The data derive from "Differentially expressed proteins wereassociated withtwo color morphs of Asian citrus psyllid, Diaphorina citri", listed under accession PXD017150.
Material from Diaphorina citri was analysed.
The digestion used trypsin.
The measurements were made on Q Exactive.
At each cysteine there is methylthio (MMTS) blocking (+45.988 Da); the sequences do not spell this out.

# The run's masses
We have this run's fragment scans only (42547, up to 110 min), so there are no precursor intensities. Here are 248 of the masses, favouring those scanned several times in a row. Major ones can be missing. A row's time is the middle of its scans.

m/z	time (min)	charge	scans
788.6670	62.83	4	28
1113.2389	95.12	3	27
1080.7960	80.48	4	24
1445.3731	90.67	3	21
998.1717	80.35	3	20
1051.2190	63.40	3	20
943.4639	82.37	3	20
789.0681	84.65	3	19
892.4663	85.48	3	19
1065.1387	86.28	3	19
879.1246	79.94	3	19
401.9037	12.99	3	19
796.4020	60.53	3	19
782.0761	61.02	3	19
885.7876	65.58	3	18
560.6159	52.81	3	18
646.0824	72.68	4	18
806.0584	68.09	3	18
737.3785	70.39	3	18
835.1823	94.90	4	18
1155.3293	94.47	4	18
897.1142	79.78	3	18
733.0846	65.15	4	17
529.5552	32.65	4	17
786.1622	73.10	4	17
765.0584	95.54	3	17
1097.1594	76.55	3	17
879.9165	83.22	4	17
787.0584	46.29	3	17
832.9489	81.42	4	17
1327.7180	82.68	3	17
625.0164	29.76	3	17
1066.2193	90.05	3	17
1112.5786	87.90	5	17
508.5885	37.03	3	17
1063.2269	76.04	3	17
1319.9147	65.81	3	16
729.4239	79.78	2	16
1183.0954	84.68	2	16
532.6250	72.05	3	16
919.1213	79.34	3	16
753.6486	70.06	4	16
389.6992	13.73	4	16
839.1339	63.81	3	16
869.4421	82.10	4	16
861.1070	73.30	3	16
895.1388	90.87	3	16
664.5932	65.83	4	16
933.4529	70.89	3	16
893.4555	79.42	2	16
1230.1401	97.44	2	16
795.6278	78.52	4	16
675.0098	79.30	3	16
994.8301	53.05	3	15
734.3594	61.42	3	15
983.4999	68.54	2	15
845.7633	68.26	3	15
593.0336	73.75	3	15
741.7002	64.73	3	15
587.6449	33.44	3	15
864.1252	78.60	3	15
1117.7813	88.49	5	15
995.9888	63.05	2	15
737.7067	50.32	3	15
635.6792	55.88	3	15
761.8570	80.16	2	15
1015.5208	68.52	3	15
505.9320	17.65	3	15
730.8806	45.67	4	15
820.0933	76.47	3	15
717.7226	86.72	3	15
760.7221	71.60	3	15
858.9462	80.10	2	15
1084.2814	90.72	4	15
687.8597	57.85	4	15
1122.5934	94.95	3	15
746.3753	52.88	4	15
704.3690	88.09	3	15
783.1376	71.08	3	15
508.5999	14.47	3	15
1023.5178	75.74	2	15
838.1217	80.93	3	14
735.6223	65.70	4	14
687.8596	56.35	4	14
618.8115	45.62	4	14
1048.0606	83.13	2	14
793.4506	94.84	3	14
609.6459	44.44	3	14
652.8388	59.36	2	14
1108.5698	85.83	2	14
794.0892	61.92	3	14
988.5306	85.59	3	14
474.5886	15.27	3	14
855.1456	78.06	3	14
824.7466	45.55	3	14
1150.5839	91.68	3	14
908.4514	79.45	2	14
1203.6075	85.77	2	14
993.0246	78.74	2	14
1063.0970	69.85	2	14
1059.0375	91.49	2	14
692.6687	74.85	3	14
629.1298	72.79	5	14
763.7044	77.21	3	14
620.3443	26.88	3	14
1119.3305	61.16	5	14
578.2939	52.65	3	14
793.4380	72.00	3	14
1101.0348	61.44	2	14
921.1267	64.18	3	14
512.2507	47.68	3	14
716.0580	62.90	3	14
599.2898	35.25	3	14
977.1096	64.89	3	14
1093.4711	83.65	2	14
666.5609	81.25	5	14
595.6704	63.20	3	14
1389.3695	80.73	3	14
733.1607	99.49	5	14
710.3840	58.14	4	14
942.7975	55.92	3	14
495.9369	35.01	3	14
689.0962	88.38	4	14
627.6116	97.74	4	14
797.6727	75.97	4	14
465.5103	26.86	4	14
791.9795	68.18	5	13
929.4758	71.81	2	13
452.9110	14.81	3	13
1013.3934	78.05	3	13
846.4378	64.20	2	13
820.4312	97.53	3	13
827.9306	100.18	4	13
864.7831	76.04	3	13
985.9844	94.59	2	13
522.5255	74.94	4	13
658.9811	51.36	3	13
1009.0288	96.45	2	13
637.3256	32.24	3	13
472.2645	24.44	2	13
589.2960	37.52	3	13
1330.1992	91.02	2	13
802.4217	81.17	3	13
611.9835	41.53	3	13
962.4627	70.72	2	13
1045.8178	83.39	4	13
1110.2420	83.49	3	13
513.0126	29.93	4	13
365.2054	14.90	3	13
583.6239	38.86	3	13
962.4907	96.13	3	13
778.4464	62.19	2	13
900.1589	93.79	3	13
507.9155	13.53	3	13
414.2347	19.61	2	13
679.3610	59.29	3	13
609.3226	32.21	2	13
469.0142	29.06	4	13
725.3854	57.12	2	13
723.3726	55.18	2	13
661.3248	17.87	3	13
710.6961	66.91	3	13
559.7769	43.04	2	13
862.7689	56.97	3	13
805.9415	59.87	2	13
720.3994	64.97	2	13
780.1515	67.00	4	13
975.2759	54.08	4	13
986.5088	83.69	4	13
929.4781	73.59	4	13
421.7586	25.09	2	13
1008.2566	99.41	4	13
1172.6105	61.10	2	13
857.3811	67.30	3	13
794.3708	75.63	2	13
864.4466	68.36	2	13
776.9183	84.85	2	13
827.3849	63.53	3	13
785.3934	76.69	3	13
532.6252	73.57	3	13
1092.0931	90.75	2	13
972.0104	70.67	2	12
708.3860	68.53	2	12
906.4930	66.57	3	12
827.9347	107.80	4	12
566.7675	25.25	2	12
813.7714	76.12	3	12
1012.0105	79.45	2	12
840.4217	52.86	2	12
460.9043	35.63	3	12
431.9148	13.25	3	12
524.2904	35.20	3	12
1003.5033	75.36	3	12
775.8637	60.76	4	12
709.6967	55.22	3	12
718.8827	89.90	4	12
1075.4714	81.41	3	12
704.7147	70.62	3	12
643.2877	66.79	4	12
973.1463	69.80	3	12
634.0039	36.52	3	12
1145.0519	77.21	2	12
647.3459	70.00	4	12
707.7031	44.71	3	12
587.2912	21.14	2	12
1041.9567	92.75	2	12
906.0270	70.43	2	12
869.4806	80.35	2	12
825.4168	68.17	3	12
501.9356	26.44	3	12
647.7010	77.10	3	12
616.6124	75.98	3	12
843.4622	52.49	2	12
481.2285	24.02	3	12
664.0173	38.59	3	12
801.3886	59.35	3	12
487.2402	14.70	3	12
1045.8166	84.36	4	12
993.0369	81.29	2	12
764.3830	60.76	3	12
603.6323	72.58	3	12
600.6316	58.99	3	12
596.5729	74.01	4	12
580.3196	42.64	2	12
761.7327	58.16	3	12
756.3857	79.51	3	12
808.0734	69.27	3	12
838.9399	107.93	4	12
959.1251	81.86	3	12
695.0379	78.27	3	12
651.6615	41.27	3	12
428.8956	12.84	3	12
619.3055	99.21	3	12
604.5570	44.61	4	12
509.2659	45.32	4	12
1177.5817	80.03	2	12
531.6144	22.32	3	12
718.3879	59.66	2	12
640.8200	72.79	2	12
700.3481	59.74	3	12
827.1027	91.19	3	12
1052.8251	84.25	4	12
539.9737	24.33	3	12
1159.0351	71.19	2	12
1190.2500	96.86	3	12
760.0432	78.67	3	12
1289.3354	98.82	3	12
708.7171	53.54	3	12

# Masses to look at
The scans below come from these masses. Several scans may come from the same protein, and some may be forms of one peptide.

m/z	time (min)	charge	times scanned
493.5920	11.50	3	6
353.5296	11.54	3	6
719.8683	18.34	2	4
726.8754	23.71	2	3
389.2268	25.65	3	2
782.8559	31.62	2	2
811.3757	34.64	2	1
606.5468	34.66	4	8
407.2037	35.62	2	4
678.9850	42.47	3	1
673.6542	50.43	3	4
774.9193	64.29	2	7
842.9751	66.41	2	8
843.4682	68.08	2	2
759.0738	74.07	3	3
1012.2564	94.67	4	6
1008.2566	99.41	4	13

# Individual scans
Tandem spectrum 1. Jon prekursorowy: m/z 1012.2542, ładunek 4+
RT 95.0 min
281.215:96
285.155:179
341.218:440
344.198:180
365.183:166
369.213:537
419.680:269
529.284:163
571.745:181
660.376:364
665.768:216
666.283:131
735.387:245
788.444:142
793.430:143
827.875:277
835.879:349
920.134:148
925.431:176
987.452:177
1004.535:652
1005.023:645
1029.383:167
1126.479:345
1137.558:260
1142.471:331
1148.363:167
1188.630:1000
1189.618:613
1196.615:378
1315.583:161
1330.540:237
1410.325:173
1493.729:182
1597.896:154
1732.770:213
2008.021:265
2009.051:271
Interpreted peaks: int. GLN (285.155) | int. LNL (341.218) | int. PFV (344.198) | y3 (365.183) | int. LPTG (369.213) | b10^2+ (571.745) | y6 (660.376) | b12^2+ (665.768) | b15^2+ (835.879) | y17^2+ (1004.535) | b9 (1029.383) | b10 (1142.471) | y21^2+ (1188.630) | y32^3+ (1189.618) | b12 (1330.540) | y17 (2008.021)
Peptide candidates:
#1 HLDNM[Oxidation]SDEAIMGLNLPTGIPFVYELDENLKPVVSMK [0.60]
#2 something else [0.40]

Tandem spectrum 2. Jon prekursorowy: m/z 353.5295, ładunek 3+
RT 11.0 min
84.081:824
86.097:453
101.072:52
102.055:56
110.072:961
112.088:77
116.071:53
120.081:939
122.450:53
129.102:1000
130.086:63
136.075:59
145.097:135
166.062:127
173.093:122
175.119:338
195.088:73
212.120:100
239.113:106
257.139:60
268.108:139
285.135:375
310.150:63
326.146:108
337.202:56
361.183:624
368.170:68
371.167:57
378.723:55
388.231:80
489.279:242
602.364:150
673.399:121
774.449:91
Interpreted peaks: imm. K-NH3 (84.081) | imm. L/I (86.097) | imm. E (102.055) | imm. H (110.072) | imm. R-NH3 (112.088) | imm. F (120.081) | int. TA-CO (145.097) | int. TA (173.093) | y1 (175.119) | int. HT (239.113) | a2 (257.139) | b2 (285.135) | int. HTA (310.150) | y6^2+ (337.202) | y3 (361.183) | b3-H2O (368.170) | y7-H2O^2+ (378.723) | y4 (489.279) | y5 (602.364) | y6 (673.399) | y7 (774.449)
Peptide candidates:
#1 FHTALKGER [0.99]

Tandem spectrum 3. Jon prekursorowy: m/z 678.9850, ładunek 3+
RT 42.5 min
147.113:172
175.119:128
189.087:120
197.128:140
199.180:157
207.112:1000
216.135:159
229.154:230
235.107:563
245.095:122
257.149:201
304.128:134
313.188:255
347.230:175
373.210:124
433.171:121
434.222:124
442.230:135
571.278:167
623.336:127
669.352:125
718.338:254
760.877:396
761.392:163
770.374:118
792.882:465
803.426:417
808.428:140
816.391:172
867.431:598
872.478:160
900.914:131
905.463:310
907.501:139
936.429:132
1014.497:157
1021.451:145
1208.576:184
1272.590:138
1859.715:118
Interpreted peaks: y1 (147.113) | a2 (207.112) | int. SK (216.135) | b2 (235.107) | int. PM[Oxidation] (245.095) | b3-H2O (304.128) | int. PSK (313.188) | y3 (347.230) | b4-H2O (433.171) | y7^2+ (434.222) | int. EPSK (442.230) | y5 (623.336) | int. PSKEEF (718.338) | y6 (770.374) | y13^2+ (792.882) | y7-CH4SO (803.426) | y7 (867.431) | y15^2+ (900.914) | y16^2+ (936.429) | y8 (1014.497) | b9 (1021.451) | y10-CH4SO (1208.576) | y10 (1272.590)
Peptide candidates:
#1 YASEPSKEEFPM[Oxidation]FESLK [0.99]

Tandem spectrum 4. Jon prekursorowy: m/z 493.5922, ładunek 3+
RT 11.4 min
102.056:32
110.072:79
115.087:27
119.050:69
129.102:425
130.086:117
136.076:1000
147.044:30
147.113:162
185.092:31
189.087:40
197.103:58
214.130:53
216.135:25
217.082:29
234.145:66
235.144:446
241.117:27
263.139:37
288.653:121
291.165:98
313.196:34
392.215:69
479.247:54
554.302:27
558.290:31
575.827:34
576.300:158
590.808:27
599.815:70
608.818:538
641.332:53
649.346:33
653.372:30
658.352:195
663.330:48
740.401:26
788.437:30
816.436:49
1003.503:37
Interpreted peaks: y1-H2O (129.102) | y1-NH3 (130.086) | imm. Y (136.076) | y1 (147.113) | int. SP (185.092) | int. ST (189.087) | int. GR (214.130) | y2-H2O (216.135) | y2 (234.145) | a2 (235.144) | b2 (263.139) | y6^2+ (288.653) | y3 (291.165) | int. VGR (313.196) | y4 (392.215) | y5 (479.247) | y6-H2O (558.290) | y6 (576.300) | y13-H2O^2+ (599.815) | y13^2+ (608.818) | y14-H2O^2+ (649.346) | y14^2+ (658.352) | y7 (663.330) | a8 (788.437) | b8 (816.436) | y11 (1003.503)
Peptide candidates:
#1 YVGRPTAASPSTGSK [0.99]

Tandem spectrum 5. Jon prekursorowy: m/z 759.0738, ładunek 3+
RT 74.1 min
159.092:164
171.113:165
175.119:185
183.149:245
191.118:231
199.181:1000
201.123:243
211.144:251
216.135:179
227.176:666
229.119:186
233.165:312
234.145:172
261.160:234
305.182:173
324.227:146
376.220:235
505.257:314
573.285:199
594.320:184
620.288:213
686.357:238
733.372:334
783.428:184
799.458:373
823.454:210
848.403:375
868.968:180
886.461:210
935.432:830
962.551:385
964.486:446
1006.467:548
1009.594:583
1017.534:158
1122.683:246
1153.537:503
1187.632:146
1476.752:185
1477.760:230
Interpreted peaks: int. LP-CO (183.149) | a2 (199.181) | int. LD-CO (201.123) | int. LP (211.144) | y2-H2O (216.135) | b2 (227.176) | int. LD (229.119) | int. IF-CO (233.165) | y2 (234.145) | int. IF (261.160) | y3 (305.182) | int. LPL (324.227) | y4 (376.220) | y5 (505.257) | y6 (620.288) | y7 (733.372) | b7 (799.458) | y8 (848.403) | y9 (935.432) | y10 (1006.467) | b9 (1009.594) | b10 (1122.683) | y11 (1153.537) | y14 (1476.752) | y14 isotope (1477.760)
Peptide candidates:
#1 ILDESKLPLIFASDLDEAASK [0.99]

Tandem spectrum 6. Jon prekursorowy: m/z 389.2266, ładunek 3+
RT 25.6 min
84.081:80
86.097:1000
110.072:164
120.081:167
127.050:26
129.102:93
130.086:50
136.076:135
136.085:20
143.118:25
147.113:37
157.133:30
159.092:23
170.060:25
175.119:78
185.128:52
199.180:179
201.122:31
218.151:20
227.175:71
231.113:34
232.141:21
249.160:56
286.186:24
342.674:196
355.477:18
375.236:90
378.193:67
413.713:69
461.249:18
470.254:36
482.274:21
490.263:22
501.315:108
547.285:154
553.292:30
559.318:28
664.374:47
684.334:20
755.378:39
Interpreted peaks: imm. L/I (86.097) | imm. H (110.072) | int. IA-CO (157.133) | y1 (175.119) | int. IA (185.128) | a2 (199.180) | int. SL (201.122) | b2 (227.175) | y6^2+ (342.674) | y3 (375.236) | y7^2+ (378.193) | y8^2+ (413.713) | y9-H2O^2+ (461.249) | y9^2+ (470.254) | y4 (490.263) | y5 (547.285) | y6 (684.334) | y7 (755.378)
Peptide candidates:
#1 ILIAAHGN[Deamidated]SLR [0.99]

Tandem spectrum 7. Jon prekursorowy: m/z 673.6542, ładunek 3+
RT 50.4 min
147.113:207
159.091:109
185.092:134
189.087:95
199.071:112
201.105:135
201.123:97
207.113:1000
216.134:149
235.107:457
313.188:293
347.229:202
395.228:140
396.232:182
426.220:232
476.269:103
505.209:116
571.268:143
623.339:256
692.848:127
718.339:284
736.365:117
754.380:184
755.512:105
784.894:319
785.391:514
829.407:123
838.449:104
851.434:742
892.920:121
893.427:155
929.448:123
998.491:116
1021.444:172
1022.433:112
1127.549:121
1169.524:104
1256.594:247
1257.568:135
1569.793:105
Against scan 3, the neutral mass is about 15.99 Da lighter. The peaks in common include that scan's b2, b9, y1, y3 and y5. Shifted by that mass, divided by the ion's charge: scan 3's y6 to 754.380, y7 to 851.434, y7^2+ to 426.220, y8 to 998.491, y10 to 1256.594.
Interpreted peaks: y1 (147.113) | int. PS (185.092) | int. SL (201.123) | a2 (207.113) | int. SK (216.134) | b2 (235.107) | int. PSK (313.188) | y3 (347.229) | y7^2+ (426.220) | y4 (476.269) | int. EFPM (505.209) | int. PSKEE (571.268) | y5 (623.339) | y11^2+ (692.848) | int. PSKEEF (718.339) | y12^2+ (736.365) | y6 (754.380) | y13^2+ (784.894) | y13^2+ isotope (785.391) | y7 (851.434) | y15^2+ (892.920) | y15^2+ isotope (893.427) | y8 (998.491) | b9 (1021.444) | y9 (1127.549) | y10 (1256.594)
Peptide candidates:
#1 YASEPSKEEFPMFESLK [0.99]

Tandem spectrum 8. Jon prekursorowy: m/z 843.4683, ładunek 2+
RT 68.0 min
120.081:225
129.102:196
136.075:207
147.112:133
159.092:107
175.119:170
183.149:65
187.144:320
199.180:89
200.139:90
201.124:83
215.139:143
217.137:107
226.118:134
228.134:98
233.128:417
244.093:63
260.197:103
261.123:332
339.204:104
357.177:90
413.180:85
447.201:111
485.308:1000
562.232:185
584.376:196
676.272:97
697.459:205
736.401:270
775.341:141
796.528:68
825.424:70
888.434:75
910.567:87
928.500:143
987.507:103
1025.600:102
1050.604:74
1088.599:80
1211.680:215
Interpreted peaks: y1-H2O (129.102) | imm. Y (136.075) | y1 (147.112) | imm. W (159.092) | a2 (187.144) | b2 (215.139) | int. PQ (226.118) | int. PY-CO (233.128) | y2 (260.197) | int. PY (261.123) | int. PQL (339.204) | int. PYW (447.201) | y4 (485.308) | int. PYWN[Deamidated] (562.232) | y5 (584.376) | int. PYWN[Deamidated]N (676.272) | y6 (697.459) | y12^2+ (736.401) | int. PYWN[Deamidated]NV (775.341) | y7 (796.528) | y8 (910.567) | y9 (1025.600) | y10 (1211.680)
Peptide candidates:
#1 TLPYWN[Deamidated]NVIVPQLK [0.95]
#2 TLPYWNN[Deamidated]VIVPQLK [0.05]
Positional isomers that this scan does not fully resolve.

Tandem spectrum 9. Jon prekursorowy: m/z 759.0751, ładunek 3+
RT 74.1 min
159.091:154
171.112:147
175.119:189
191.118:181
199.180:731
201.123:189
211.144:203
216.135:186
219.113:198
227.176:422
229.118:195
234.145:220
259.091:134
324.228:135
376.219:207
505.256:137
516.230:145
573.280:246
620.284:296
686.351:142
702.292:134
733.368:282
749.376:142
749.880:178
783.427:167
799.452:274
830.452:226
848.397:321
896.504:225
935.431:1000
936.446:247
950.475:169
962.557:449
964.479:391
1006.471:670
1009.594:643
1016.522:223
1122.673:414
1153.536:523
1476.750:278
Same precursor as scan 5 and at about the same time. Recurring here: that scan's y5, y6, y7, y8, y9, y10, y11 and y14.
Interpreted peaks: int. FA-CO (191.118) | a2 (199.180) | int. LD-CO (201.123) | int. LP (211.144) | y2-H2O (216.135) | int. FA (219.113) | b2 (227.176) | int. LD (229.118) | y2 (234.145) | int. LPL (324.228) | y4 (376.219) | y5 (505.256) | y6 (620.284) | y7 (733.368) | b7 (799.452) | y8 (848.397) | b8 (896.504) | y9 (935.431) | y10 (1006.471) | b9 (1009.594) | y19-NH3^2+ (1016.522) | b10 (1122.673) | y11 (1153.536) | y14 (1476.750)
Peptide candidates:
#1 ILDESKLPLIFASDLDEAASK [0.99]

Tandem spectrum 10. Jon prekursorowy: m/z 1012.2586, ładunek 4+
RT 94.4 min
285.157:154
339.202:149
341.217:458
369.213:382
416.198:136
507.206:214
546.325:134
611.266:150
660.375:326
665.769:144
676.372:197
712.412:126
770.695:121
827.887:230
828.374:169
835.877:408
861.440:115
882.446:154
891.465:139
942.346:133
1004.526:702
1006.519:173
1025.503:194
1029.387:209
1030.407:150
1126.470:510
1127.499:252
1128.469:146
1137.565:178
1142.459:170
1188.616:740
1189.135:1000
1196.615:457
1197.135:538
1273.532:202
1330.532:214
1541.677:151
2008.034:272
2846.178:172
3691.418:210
Interpreted peaks: int. GLN (285.157) | y9^3+ (339.202) | int. LNL (341.217) | int. LPTG (369.213) | b9^2+ (507.206) | b5 (611.266) | y6 (660.375) | b12^2+ (665.769) | b15^2+ (835.877) | y15^2+ (882.446) | b8 (942.346) | y17^2+ (1004.526) | b10 (1126.470) | y21^2+ (1188.616) | b11 (1273.532) | b12 (1330.532) | y17 (2008.034)
Peptide candidates:
#1 HLDNMSDEAIM[Oxidation]GLNLPTGIPFVYELDENLKPVVSMK [0.80]
#2 HLDNM[Oxidation]SDEAIMGLNLPTGIPFVYELDENLKPVVSMK [0.05]
Positional isomers that this scan does not fully resolve.

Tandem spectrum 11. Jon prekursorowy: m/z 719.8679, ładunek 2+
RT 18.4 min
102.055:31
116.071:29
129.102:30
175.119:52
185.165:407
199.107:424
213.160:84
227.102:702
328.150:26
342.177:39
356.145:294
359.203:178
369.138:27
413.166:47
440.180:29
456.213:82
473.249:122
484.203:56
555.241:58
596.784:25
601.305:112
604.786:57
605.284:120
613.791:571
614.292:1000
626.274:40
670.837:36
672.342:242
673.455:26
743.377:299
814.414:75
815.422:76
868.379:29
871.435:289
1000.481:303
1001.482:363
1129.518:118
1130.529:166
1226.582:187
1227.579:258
Interpreted peaks: imm. E (102.055) | y1 (175.119) | a2 (185.165) | int. PE-CO (199.107) | b2 (213.160) | int. PE (227.102) | y3-NH3 (342.177) | int. PEE (356.145) | y3 (359.203) | int. PEEG (413.166) | y4-NH3 (456.213) | y4 (473.249) | int. PEEGA (484.203) | int. PEEGAA (555.241) | y5 (601.305) | y12-H2O^2+ (604.786) | y12-NH3^2+ (605.284) | y12^2+ (613.791) | y6 (672.342) | y7 (743.377) | y8 (814.414) | y8 isotope (815.422) | y9 (871.435) | y10 (1000.481) | y10 isotope (1001.482) | y11 (1129.518) | y12 (1226.582) | y12 isotope (1227.579)
Peptide candidates:
#1 VIPEEGAAAQNPSR [0.99]

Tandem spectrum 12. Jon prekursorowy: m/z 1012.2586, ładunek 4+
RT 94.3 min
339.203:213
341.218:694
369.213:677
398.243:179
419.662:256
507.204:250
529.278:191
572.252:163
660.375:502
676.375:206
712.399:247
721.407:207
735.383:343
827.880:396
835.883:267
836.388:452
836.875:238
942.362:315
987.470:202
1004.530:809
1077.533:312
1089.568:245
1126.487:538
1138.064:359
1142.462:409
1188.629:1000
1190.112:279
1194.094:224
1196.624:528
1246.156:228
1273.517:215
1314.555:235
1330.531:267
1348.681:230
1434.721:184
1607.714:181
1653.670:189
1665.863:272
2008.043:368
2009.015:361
Interpreted peaks: y9^3+ (339.203) | int. LNL (341.218) | int. LPTG (369.213) | int. GLNL (398.243) | b9^2+ (507.204) | y6 (660.375) | b15^2+ (835.883) | b15^2+ isotope (836.388) | b8 (942.362) | y17^2+ (1004.530) | y19^2+ (1089.568) | b10 (1126.487) | y21^2+ (1188.629) | b11 (1273.517) | b12 (1330.531) | y30-H2O^2+ (1665.863) | y17 (2008.043)
Peptide candidates:
#1 HLDNMSDEAIM[Oxidation]GLNLPTGIPFVYELDENLKPVVSMK [0.90]

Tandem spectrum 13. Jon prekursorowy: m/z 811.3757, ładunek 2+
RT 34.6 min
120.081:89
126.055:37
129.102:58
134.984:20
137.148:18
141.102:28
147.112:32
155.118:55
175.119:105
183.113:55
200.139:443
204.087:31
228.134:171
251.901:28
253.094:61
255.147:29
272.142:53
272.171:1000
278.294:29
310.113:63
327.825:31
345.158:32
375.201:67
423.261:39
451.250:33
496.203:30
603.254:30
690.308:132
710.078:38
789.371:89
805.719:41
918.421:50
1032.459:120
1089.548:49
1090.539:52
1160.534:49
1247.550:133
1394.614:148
Interpreted peaks: imm. F (120.081) | y1 (175.119) | a2 (200.139) | b2 (228.134) | y2-NH3 (255.147) | y2 (272.171) | b3 (375.201) | y6 (690.308) | y7 (789.371) | y8 (918.421) | y9 (1032.459) | y10 (1160.534) | y11 (1247.550) | y12 (1394.614)
Peptide candidates:
#1 NIFSQNEVSESDPR [0.99]

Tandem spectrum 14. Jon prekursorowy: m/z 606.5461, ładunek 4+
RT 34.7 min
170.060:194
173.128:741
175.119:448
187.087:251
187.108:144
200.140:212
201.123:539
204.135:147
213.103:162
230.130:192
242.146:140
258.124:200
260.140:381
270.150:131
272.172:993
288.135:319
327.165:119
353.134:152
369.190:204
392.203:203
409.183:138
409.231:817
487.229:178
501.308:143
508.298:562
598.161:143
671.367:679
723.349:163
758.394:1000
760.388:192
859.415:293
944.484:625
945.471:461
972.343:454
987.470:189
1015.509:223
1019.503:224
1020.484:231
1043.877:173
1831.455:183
Interpreted peaks: a2 (173.128) | y1 (175.119) | b2 (201.123) | int. WA-CO (230.130) | int. WA (258.124) | int. TW-CO (260.140) | y2 (272.172) | int. TW (288.135) | b3-H2O (369.190) | y3-NH3 (392.203) | y3 (409.231) | int. TWAQ (487.229) | y4 (508.298) | y5 (671.367) | y6 (758.394) | y8 (1015.509)
Peptide candidates:
#1 VTWAQEEHKNQGAWSYVHPR [0.90]

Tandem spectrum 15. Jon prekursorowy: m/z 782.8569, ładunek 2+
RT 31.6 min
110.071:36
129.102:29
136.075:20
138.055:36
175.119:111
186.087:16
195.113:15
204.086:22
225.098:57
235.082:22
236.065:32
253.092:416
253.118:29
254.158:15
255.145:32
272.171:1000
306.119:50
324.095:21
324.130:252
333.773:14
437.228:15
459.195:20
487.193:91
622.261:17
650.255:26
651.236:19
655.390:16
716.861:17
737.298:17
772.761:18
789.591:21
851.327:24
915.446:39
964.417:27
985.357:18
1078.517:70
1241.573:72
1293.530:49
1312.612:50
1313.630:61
Interpreted peaks: imm. H (110.071) | imm. Y (136.075) | y1 (175.119) | a2 (225.098) | b2-H2O (235.082) | b2 (253.092) | y2-H2O (254.158) | y2-NH3 (255.145) | y2 (272.171) | b3-H2O (306.119) | b3 (324.130) | a4 (459.195) | b4 (487.193) | a5 (622.261) | b5 (650.255) | b7 (851.327) | y8 (915.446) | b8 (964.417) | y9 (1078.517) | y10 (1241.573) | b11 (1293.530) | y11 (1312.612)
Peptide candidates:
#1 DHAYYSNIVDDPR [0.99]

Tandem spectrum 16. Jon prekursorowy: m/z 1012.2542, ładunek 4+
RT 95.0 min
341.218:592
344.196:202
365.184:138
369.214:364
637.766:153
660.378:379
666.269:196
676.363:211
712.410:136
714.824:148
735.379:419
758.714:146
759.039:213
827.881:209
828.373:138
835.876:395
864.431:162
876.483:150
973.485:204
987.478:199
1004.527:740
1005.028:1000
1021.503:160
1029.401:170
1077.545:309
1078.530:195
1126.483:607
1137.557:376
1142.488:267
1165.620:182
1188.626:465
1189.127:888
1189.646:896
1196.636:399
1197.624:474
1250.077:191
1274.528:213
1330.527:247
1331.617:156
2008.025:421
Interpreted peaks: int. LNL (341.218) | int. PFV (344.196) | y3 (365.184) | int. LPTG (369.214) | y6 (660.378) | b15^2+ (835.876) | y17^2+ (1004.527) | y17^2+ isotope (1005.028) | b9 (1029.401) | b10 (1142.488) | y21^2+ (1188.626) | y21^2+ isotope (1189.127) | b12 (1330.527) | y17 (2008.025)
Peptide candidates:
#1 HLDNM[Oxidation]SDEAIMGLNLPTGIPFVYELDENLKPVVSMK [0.35]
#2 HLDNMSDEAIM[Oxidation]GLNLPTGIPFVYELDENLKPVVSMK [0.20]
#3 something else [0.45]
Positional isomers that this scan does not fully resolve.

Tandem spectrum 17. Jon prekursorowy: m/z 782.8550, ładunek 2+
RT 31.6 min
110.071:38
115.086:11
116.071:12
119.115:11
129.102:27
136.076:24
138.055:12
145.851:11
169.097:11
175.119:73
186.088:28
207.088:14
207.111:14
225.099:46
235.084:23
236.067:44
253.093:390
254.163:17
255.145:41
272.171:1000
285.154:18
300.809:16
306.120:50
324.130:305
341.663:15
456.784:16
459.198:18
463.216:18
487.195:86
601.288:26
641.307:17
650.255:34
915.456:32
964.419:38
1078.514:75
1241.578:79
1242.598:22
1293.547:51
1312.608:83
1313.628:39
The same precursor as scan 15 and at about the same time. Recurring here: scan 15's b8, b11, y1, y2, y8, y9, y10 and y11.
Interpreted peaks: imm. H (110.071) | imm. Y (136.076) | y1 (175.119) | a2 (225.099) | b2-H2O (235.084) | b2 (253.093) | y2-H2O (254.163) | y2-NH3 (255.145) | y2 (272.171) | b3-H2O (306.120) | b3 (324.130) | a4 (459.198) | b4 (487.195) | y5 (601.288) | b5 (650.255) | y8 (915.456) | b8 (964.419) | y9 (1078.514) | y10 (1241.578) | b11 (1293.547) | y11 (1312.608)
Peptide candidates:
#1 DHAYYSNIVDDPR [0.99]

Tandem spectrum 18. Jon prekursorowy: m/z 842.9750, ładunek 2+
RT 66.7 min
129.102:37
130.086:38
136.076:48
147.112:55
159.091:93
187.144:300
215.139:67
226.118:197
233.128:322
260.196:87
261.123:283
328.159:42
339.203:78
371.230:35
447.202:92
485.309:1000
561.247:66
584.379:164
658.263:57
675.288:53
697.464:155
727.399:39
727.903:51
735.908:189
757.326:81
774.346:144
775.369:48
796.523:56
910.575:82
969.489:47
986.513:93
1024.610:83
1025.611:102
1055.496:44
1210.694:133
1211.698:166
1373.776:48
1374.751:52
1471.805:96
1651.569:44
Against scan 8, the neutral mass is about 0.99 Da lighter. Shared peaks include scan 8's b2, y1, y2, y4, y5, y6, y7 and y8. Moved by the same mass, divided by the ion's charge: scan 8's y9 to 1024.610, y10 to 1210.694, y12^2+ to 735.908.
Interpreted peaks: y1-H2O (129.102) | y1-NH3 (130.086) | imm. Y (136.076) | y1 (147.112) | imm. W (159.091) | a2 (187.144) | b2 (215.139) | int. PQ (226.118) | int. PY-CO (233.128) | y2 (260.196) | int. PY (261.123) | int. NNV (328.159) | int. PQL (339.203) | y3-NH3 (371.230) | int. PYW (447.202) | y4 (485.309) | int. PYWN (561.247) | y5 (584.379) | int. PYWNN (675.288) | y6 (697.464) | y12-NH3^2+ (727.399) | y12-NH3^2+ isotope (727.903) | y12^2+ (735.908) | b6 (775.369) | y7 (796.523) | y8 (910.575) | y9 (1024.610) | y9 isotope (1025.611) | y10 (1210.694) | y10 isotope (1211.698) | y11 (1373.776)
Peptide candidates:
#1 TLPYWNNVIVPQLK [0.99]

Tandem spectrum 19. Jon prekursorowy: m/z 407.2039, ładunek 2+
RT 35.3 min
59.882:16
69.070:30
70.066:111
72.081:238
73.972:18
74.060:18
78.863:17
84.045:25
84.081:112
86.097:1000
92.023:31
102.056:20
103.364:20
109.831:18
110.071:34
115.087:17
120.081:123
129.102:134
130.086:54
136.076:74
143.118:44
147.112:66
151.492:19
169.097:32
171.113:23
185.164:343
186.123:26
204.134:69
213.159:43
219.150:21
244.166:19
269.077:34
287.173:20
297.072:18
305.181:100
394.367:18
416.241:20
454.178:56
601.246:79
Interpreted peaks: imm. V (72.081) | imm. T (74.060) | imm. K-NH3 (84.081) | imm. L/I (86.097) | imm. F (120.081) | y1-H2O (129.102) | y1-NH3 (130.086) | y1 (147.112) | a2 (185.164) | y2-H2O (186.123) | y2 (204.134) | b2 (213.159) | int. FC-CO (269.077) | y3-H2O (287.173) | int. FC (297.072) | y3 (305.181) | y4 (454.178) | y5 (601.246)
Peptide candidates:
#1 IVFCTGK [0.99]

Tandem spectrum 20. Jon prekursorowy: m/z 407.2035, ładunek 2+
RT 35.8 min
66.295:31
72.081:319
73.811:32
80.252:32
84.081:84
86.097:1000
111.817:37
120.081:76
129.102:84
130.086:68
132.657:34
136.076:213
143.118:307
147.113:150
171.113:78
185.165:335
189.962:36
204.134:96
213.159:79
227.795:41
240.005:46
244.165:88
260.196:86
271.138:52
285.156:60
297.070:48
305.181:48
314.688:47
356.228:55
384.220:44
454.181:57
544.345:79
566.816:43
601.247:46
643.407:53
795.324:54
Same precursor as scan 19. Shared peaks include scan 19's b2, y1, y2, y3, y4 and y5.
Interpreted peaks: imm. V (72.081) | imm. K-NH3 (84.081) | imm. L/I (86.097) | imm. F (120.081) | y1-H2O (129.102) | y1-NH3 (130.086) | y1 (147.113) | a2 (185.165) | y2 (204.134) | b2 (213.159) | int. FC (297.070) | y3 (305.181) | y4 (454.181) | y5 (601.247)
Peptide candidates:
#1 IVFCTGK [0.99]

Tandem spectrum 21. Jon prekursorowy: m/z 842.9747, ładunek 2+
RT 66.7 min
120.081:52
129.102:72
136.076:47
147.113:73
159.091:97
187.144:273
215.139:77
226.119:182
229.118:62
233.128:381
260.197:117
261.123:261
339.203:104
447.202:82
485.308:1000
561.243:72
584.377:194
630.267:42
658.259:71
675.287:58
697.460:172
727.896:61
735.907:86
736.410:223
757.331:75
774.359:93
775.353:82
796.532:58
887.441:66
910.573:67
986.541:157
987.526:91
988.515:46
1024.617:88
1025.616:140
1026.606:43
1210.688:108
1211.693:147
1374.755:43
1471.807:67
Same precursor as scan 18 and at about the same time. The peaks in common include scan 18's y4, y5, y6, y7, y8, y9, y10 and y12^2+.
Interpreted peaks: y1-H2O (129.102) | imm. Y (136.076) | y1 (147.113) | imm. W (159.091) | a2 (187.144) | b2 (215.139) | int. PQ (226.119) | int. PY-CO (233.128) | y2 (260.197) | int. PY (261.123) | int. PQL (339.203) | int. PYW (447.202) | y4 (485.308) | int. PYWN (561.243) | y5 (584.377) | int. PYWNN (675.287) | y6 (697.460) | y12^2+ (735.907) | int. PYWNNV (774.359) | y7 (796.532) | y8 (910.573) | y9 (1024.617) | y10 (1210.688) | y10 isotope (1211.693)
Peptide candidates:
#1 TLPYWNNVIVPQLK [0.99]

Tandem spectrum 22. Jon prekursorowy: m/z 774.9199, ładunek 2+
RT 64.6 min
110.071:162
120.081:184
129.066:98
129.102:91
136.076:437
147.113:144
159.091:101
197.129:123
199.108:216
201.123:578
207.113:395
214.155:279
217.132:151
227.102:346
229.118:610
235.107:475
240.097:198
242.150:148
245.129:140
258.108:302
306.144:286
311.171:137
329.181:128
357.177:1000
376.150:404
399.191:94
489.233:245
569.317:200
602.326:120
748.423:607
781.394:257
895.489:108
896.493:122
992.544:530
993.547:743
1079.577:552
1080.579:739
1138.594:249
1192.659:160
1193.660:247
Interpreted peaks: imm. F (120.081) | y1-H2O (129.102) | imm. Y (136.076) | y1 (147.113) | a2 (201.123) | int. QI-CO (214.155) | int. PF-CO (217.132) | b2 (229.118) | int. EQ-H2O (240.097) | int. QI (242.150) | int. PF (245.129) | int. EQ (258.108) | a3 (329.181) | b3 (357.177) | int. PYD (376.150) | int. PYDL (489.233) | y6 (748.423) | y7 (895.489) | y7 isotope (896.493) | y8 (992.544) | y9 (1079.577) | y9 isotope (1080.579) | y10 (1192.659)
Peptide candidates:
#1 VEQISPFPYDLIK [0.99]

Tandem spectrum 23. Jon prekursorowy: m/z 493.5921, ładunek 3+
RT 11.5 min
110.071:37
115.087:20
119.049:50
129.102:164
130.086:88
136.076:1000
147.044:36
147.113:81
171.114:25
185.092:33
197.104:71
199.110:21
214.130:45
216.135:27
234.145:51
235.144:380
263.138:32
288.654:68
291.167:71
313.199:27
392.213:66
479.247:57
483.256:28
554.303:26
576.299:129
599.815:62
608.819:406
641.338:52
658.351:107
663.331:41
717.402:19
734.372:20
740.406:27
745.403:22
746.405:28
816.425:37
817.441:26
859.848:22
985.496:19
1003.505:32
The same precursor as scan 4 and at about the same time. Recurring here: scan 4's y4, y5, y6, y6^2+, y7, y11, y13^2+ and y14^2+.
Interpreted peaks: y1-H2O (129.102) | y1-NH3 (130.086) | imm. Y (136.076) | y1 (147.113) | int. PT-CO (171.114) | int. SP (185.092) | int. PT (199.110) | int. GR (214.130) | y2-H2O (216.135) | y2 (234.145) | a2 (235.144) | b2 (263.138) | y6^2+ (288.654) | y3 (291.167) | int. VGR (313.199) | y4 (392.213) | y5 (479.247) | y6 (576.299) | y13-H2O^2+ (599.815) | y13^2+ (608.819) | y14^2+ (658.351) | y7 (663.331) | a7 (717.402) | y8 (734.372) | b7 (745.403) | y11-H2O (985.496) | y11 (1003.505)
Peptide candidates:
#1 YVGRPTAASPSTGSK [0.99]

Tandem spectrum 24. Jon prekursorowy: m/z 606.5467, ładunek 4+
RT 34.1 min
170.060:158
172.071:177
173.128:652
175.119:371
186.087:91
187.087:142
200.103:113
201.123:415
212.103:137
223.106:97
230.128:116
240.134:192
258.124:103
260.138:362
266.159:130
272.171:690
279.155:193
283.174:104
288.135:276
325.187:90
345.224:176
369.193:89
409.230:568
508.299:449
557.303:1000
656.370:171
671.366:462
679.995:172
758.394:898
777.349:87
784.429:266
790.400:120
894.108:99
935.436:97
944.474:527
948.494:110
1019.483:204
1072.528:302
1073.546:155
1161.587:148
Same precursor as scan 14. The peaks in common include scan 14's b2, y1, y2, y3, y4, y5 and y6.
Interpreted peaks: a2 (173.128) | y1 (175.119) | int. QG (186.087) | int. AQ (200.103) | b2 (201.123) | int. WA-CO (230.128) | int. WA (258.124) | int. TW-CO (260.138) | int. HK (266.159) | y2 (272.171) | int. TW (288.135) | b3-H2O (369.193) | y3 (409.230) | y4 (508.299) | y5 (671.366) | y6 (758.394) | y13^2+ (790.400) | y7 (944.474) | y9 (1072.528)
Peptide candidates:
#1 VTWAQEEHKNQGAWSYVHPR [0.99]

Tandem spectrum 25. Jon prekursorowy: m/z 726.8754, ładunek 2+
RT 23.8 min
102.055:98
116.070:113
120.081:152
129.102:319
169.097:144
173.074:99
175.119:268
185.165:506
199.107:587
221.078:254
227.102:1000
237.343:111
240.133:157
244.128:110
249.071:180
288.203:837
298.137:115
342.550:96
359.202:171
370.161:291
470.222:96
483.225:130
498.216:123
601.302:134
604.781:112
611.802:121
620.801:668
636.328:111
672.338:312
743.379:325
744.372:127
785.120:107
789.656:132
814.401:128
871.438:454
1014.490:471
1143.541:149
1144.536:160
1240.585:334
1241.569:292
Relative to scan 11, the neutral mass is about 14.02 Da heavier. Recurring here: scan 11's y1, y3, y5, y6, y7, y8 and y9. Shifted by that mass, divided by the ion's charge: that scan's y10 to 1014.490, y11 to 1143.541, y12 to 1240.585, y12^2+ to 620.801.
Interpreted peaks: imm. E (102.055) | y1 (175.119) | a2 (185.165) | int. PE-CO (199.107) | int. PE (227.102) | y3 (359.202) | int. PEE[Methyl] (370.161) | int. PEE[Methyl]GA (498.216) | y5 (601.302) | y12-H2O^2+ (611.802) | y12^2+ (620.801) | y6 (672.338) | y7 (743.379) | y8 (814.401) | y9 (871.438) | y10 (1014.490) | y11 (1143.541) | y11 isotope (1144.536) | y12 (1240.585)
Peptide candidates:
#1 VIPEE[Methyl]GAAAQNPSR [0.90]

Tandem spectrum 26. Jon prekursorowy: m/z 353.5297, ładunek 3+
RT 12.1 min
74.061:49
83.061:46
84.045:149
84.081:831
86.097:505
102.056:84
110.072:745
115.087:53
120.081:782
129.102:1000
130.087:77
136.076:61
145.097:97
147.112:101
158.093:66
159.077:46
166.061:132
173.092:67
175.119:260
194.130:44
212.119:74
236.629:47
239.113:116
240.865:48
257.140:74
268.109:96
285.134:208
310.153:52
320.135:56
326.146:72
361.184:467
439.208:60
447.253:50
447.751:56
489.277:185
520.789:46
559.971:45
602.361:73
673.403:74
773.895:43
The same precursor as scan 2. The peaks in common include that scan's b2, y1, y3, y4, y5 and y6.
Interpreted peaks: imm. T (74.061) | imm. E-H2O (84.045) | imm. K-NH3 (84.081) | imm. L/I (86.097) | imm. E (102.056) | imm. H (110.072) | imm. F (120.081) | int. TA-CO (145.097) | y1-NH3 (158.093) | int. TA (173.092) | y1 (175.119) | y4-NH3^2+ (236.629) | int. HT (239.113) | a2 (257.140) | b2 (285.134) | int. HTA (310.153) | y3 (361.184) | b4-H2O (439.208) | y8-H2O^2+ (447.253) | y8-H2O^2+ isotope (447.751) | y4 (489.277) | y5 (602.361) | y6 (673.403)
Peptide candidates:
#1 FHTALKGER [0.99]

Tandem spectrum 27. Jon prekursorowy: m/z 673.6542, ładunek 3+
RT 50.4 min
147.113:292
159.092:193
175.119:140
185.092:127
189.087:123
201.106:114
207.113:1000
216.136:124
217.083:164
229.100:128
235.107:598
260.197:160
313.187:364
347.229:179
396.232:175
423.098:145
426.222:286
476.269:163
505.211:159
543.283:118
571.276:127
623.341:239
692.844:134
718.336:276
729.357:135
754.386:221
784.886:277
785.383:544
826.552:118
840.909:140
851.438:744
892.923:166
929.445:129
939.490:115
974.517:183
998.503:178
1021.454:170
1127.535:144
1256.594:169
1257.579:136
The same precursor as scan 7 and at about the same time. The peaks in common include that scan's y7, y7^2+, y8, y9, y10, y11^2+, y13^2+ and y15^2+.
Interpreted peaks: y1 (147.113) | int. PS (185.092) | int. SE-CO (189.087) | int. PM-CO (201.106) | a2 (207.113) | int. SK (216.136) | int. SE (217.083) | int. PM (229.100) | b2 (235.107) | y2 (260.197) | int. PSK (313.187) | y3 (347.229) | y7^2+ (426.222) | y4 (476.269) | int. EFPM (505.211) | int. PSKEE (571.276) | y5 (623.341) | y11^2+ (692.844) | y6 (754.386) | y13^2+ (784.886) | y7 (851.438) | y15^2+ (892.923) | y8 (998.503) | b9 (1021.454) | y9 (1127.535) | y10 (1256.594)
Peptide candidates:
#1 YASEPSKEEFPMFESLK [0.99]

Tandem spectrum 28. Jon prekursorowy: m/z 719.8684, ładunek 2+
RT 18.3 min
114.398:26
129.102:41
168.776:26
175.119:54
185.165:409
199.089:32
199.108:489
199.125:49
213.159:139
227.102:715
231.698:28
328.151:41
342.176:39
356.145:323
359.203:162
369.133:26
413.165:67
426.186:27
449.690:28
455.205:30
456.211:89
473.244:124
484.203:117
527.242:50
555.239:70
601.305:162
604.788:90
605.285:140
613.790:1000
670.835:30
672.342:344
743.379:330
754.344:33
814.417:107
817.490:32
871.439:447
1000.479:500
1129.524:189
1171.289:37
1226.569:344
Same precursor as scan 11 and at about the same time. Recurring here: scan 11's y6, y7, y8, y9, y10, y11, y12 and y12^2+.
Interpreted peaks: y1 (175.119) | a2 (185.165) | int. PE-CO (199.108) | b2 (213.159) | int. PE (227.102) | y3-NH3 (342.176) | int. PEE (356.145) | y3 (359.203) | int. PEEG (413.165) | y4 (473.244) | int. PEEGA (484.203) | int. PEEGAA (555.239) | y5 (601.305) | y12-H2O^2+ (604.788) | y12^2+ (613.790) | y6 (672.342) | y7 (743.379) | y8 (814.417) | y9 (871.439) | y10 (1000.479) | y11 (1129.524) | y12 (1226.569)
Peptide candidates:
#1 VIPEEGAAAQNPSR [0.99]

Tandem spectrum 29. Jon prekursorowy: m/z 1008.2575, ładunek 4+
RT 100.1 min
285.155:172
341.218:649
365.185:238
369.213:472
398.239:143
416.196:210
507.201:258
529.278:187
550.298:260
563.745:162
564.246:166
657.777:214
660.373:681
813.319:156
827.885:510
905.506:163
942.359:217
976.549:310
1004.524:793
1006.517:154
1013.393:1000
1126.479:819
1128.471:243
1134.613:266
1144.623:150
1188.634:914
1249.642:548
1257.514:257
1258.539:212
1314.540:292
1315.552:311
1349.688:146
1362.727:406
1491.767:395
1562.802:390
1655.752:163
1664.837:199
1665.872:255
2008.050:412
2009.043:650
Against scan 12, this peptide measures about 16.00 Da lighter. The peaks in common include scan 12's b8, b9^2+, b10, y6, y17, y17^2+ and y21^2+. Moved by the same mass, divided by the ion's charge: scan 12's b11 to 1257.514, b12 to 1314.540, b15^2+ to 827.885.
Interpreted peaks: int. GLN (285.155) | int. LNL (341.218) | y3 (365.185) | int. LPTG (369.213) | int. GLNL (398.239) | int. MGLN (416.196) | b9^2+ (507.201) | b10^2+ (563.745) | b10^2+ isotope (564.246) | b12^2+ (657.777) | y6 (660.373) | b7 (813.319) | b15^2+ (827.885) | b8 (942.359) | y17^2+ (1004.524) | b9 (1013.393) | b10 (1126.479) | y10 (1144.623) | y21^2+ (1188.634) | b11 (1257.514) | b12 (1314.540) | b12 isotope (1315.552) | y14 (1664.837) | y17 (2008.050) | y17 isotope (2009.043)
Peptide candidates:
#1 HLDNMSDEAIMGLNLPTGIPFVYELDENLKPVVSMK [0.90]

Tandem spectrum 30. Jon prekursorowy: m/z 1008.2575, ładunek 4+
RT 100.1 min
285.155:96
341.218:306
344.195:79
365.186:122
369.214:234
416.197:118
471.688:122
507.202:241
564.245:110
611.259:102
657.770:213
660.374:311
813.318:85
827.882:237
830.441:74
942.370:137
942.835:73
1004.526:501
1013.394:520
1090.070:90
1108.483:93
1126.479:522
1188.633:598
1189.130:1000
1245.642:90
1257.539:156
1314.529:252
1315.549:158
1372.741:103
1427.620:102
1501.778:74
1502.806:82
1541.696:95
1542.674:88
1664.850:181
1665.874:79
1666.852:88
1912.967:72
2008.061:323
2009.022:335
The same precursor as scan 29 and at about the same time. Recurring here: scan 29's b12^2+, b15^2+, y3, y6, y14, y17, y17^2+ and y21^2+.
Interpreted peaks: int. GLN (285.155) | int. LNL (341.218) | int. PFV (344.195) | y3 (365.186) | int. LPTG (369.214) | int. MGLN (416.197) | b8^2+ (471.688) | b9^2+ (507.202) | b5 (611.259) | b12^2+ (657.770) | y6 (660.374) | b7 (813.318) | b15^2+ (827.882) | y22^3+ (830.441) | b8 (942.370) | y17^2+ (1004.526) | b9 (1013.394) | b10-H2O (1108.483) | b10 (1126.479) | y21^2+ (1188.633) | y21^2+ isotope (1189.130) | b11 (1257.539) | b12 (1314.529) | y12 (1372.741) | b13 (1427.620) | y13 (1501.778) | b14 (1541.696) | y14 (1664.850) | y30^2+ (1666.852) | y17 (2008.061)
Peptide candidates:
#1 HLDNMSDEAIMGLNLPTGIPFVYELDENLKPVVSMK [0.90]

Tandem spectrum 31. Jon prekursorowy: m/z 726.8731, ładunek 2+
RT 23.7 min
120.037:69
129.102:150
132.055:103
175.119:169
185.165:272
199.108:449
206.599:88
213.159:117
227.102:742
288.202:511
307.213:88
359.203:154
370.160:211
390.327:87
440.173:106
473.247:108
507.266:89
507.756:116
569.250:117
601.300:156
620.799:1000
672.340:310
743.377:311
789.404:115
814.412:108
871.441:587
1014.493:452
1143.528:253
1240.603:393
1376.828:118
Same precursor as scan 25 and at about the same time. Recurring here: that scan's y6, y7, y8, y9, y10, y11, y12 and y12^2+.
Interpreted peaks: y1 (175.119) | a2 (185.165) | int. PE-CO (199.108) | b2 (213.159) | int. PE (227.102) | y3 (359.203) | int. PEE[Methyl] (370.160) | y4 (473.247) | y10^2+ (507.756) | y5 (601.300) | y12^2+ (620.799) | y6 (672.340) | y7 (743.377) | y8 (814.412) | y9 (871.441) | y10 (1014.493) | y11 (1143.528) | y12 (1240.603)
Peptide candidates:
#1 VIPEE[Methyl]GAAAQNPSR [0.90]

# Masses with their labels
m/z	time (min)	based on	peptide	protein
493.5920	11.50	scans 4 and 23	YVGRPTAASPSTGSK	2-oxoglutarate dehydrogenase-like, mitochondrial (A0A3Q0JB39)
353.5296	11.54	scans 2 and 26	FHTALKGER	2-oxoglutarate dehydrogenase-like, mitochondrial (A0A3Q0JB39)
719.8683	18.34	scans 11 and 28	VIPEEGAAAQNPSR	2-oxoglutarate dehydrogenase-like, mitochondrial (A0A3Q0JB39)
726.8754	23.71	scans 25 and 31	VIPEE[Methyl]GAAAQNPSR	2-oxoglutarate dehydrogenase-like, mitochondrial (A0A3Q0JB39)
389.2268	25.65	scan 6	ILIAAHGN[Deamidated]SLR	Phosphoglycerate mutase 1-like (A0A3Q0IYV4)
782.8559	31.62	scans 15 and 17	DHAYYSNIVDDPR	Phosphoglycerate mutase 1-like (A0A3Q0IYV4)
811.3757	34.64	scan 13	NIFSQNEVSESDPR	Succinyl-CoA synthetase beta chain (A0A1S3DC67)
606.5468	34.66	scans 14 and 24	VTWAQEEHKNQGAWSYVHPR	2-oxoglutarate dehydrogenase-like, mitochondrial (A0A3Q0JB39)
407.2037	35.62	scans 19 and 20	IVFCTGK	2-oxoglutarate dehydrogenase-like, mitochondrial (A0A3Q0JB39)
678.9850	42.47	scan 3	YASEPSKEEFPM[Oxidation]FESLK	Phosphoglycerate mutase 1-like (A0A3Q0IYV4)
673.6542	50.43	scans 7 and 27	YASEPSKEEFPMFESLK	Phosphoglycerate mutase 1-like (A0A3Q0IYV4)
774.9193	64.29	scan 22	VEQISPFPYDLIK	2-oxoglutarate dehydrogenase-like, mitochondrial (A0A3Q0JB39)
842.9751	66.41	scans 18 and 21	TLPYWNNVIVPQLK	Phosphoglycerate mutase 1-like (A0A3Q0IYV4)
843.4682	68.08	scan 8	TLPYWN[Deamidated]NVIVPQLK (site uncertain)	Phosphoglycerate mutase 1-like (A0A3Q0IYV4)
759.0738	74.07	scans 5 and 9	ILDESKLPLIFASDLDEAASK	Succinyl-CoA synthetase beta chain (A0A1S3DC67)
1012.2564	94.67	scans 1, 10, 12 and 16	HLDNMSDEAIM[Oxidation]GLNLPTGIPFVYELDENLKPVVSMK	a variant or close relative of Phosphoglycerate mutase 1-like (A0A3Q0IYV4)
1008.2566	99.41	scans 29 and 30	HLDNMSDEAIMGLNLPTGIPFVYELDENLKPVVSMK	a variant or close relative of Phosphoglycerate mutase 1-like (A0A3Q0IYV4)

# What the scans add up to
- Scans 2, 4, 11, 14, 19, 20, 22, 23, 24, 25, 26, 28 and 31: 6 peptides of 2-oxoglutarate dehydrogenase-like, mitochondrial (LOC113470005, A0A3Q0JB39). These scans cover residues 20-33, 37-43, 66-78, 89-117 and 121-135 of its 152 residues.
- Scans 3, 6, 7, 8, 10, 12, 15, 17, 18, 21, 27, 29 and 30: 5 peptides of Phosphoglycerate mutase 1-like (LOC113467713, A0A3Q0IYV4) or of its close relatives. Scans 1 and 16 may belong here too.
- Scans 5, 9 and 13: 2 peptides of Succinyl-CoA synthetase beta chain (LOC103514852, A0A1S3DC67). These scans cover residues 153-166 and 285-305 of its 320 residues.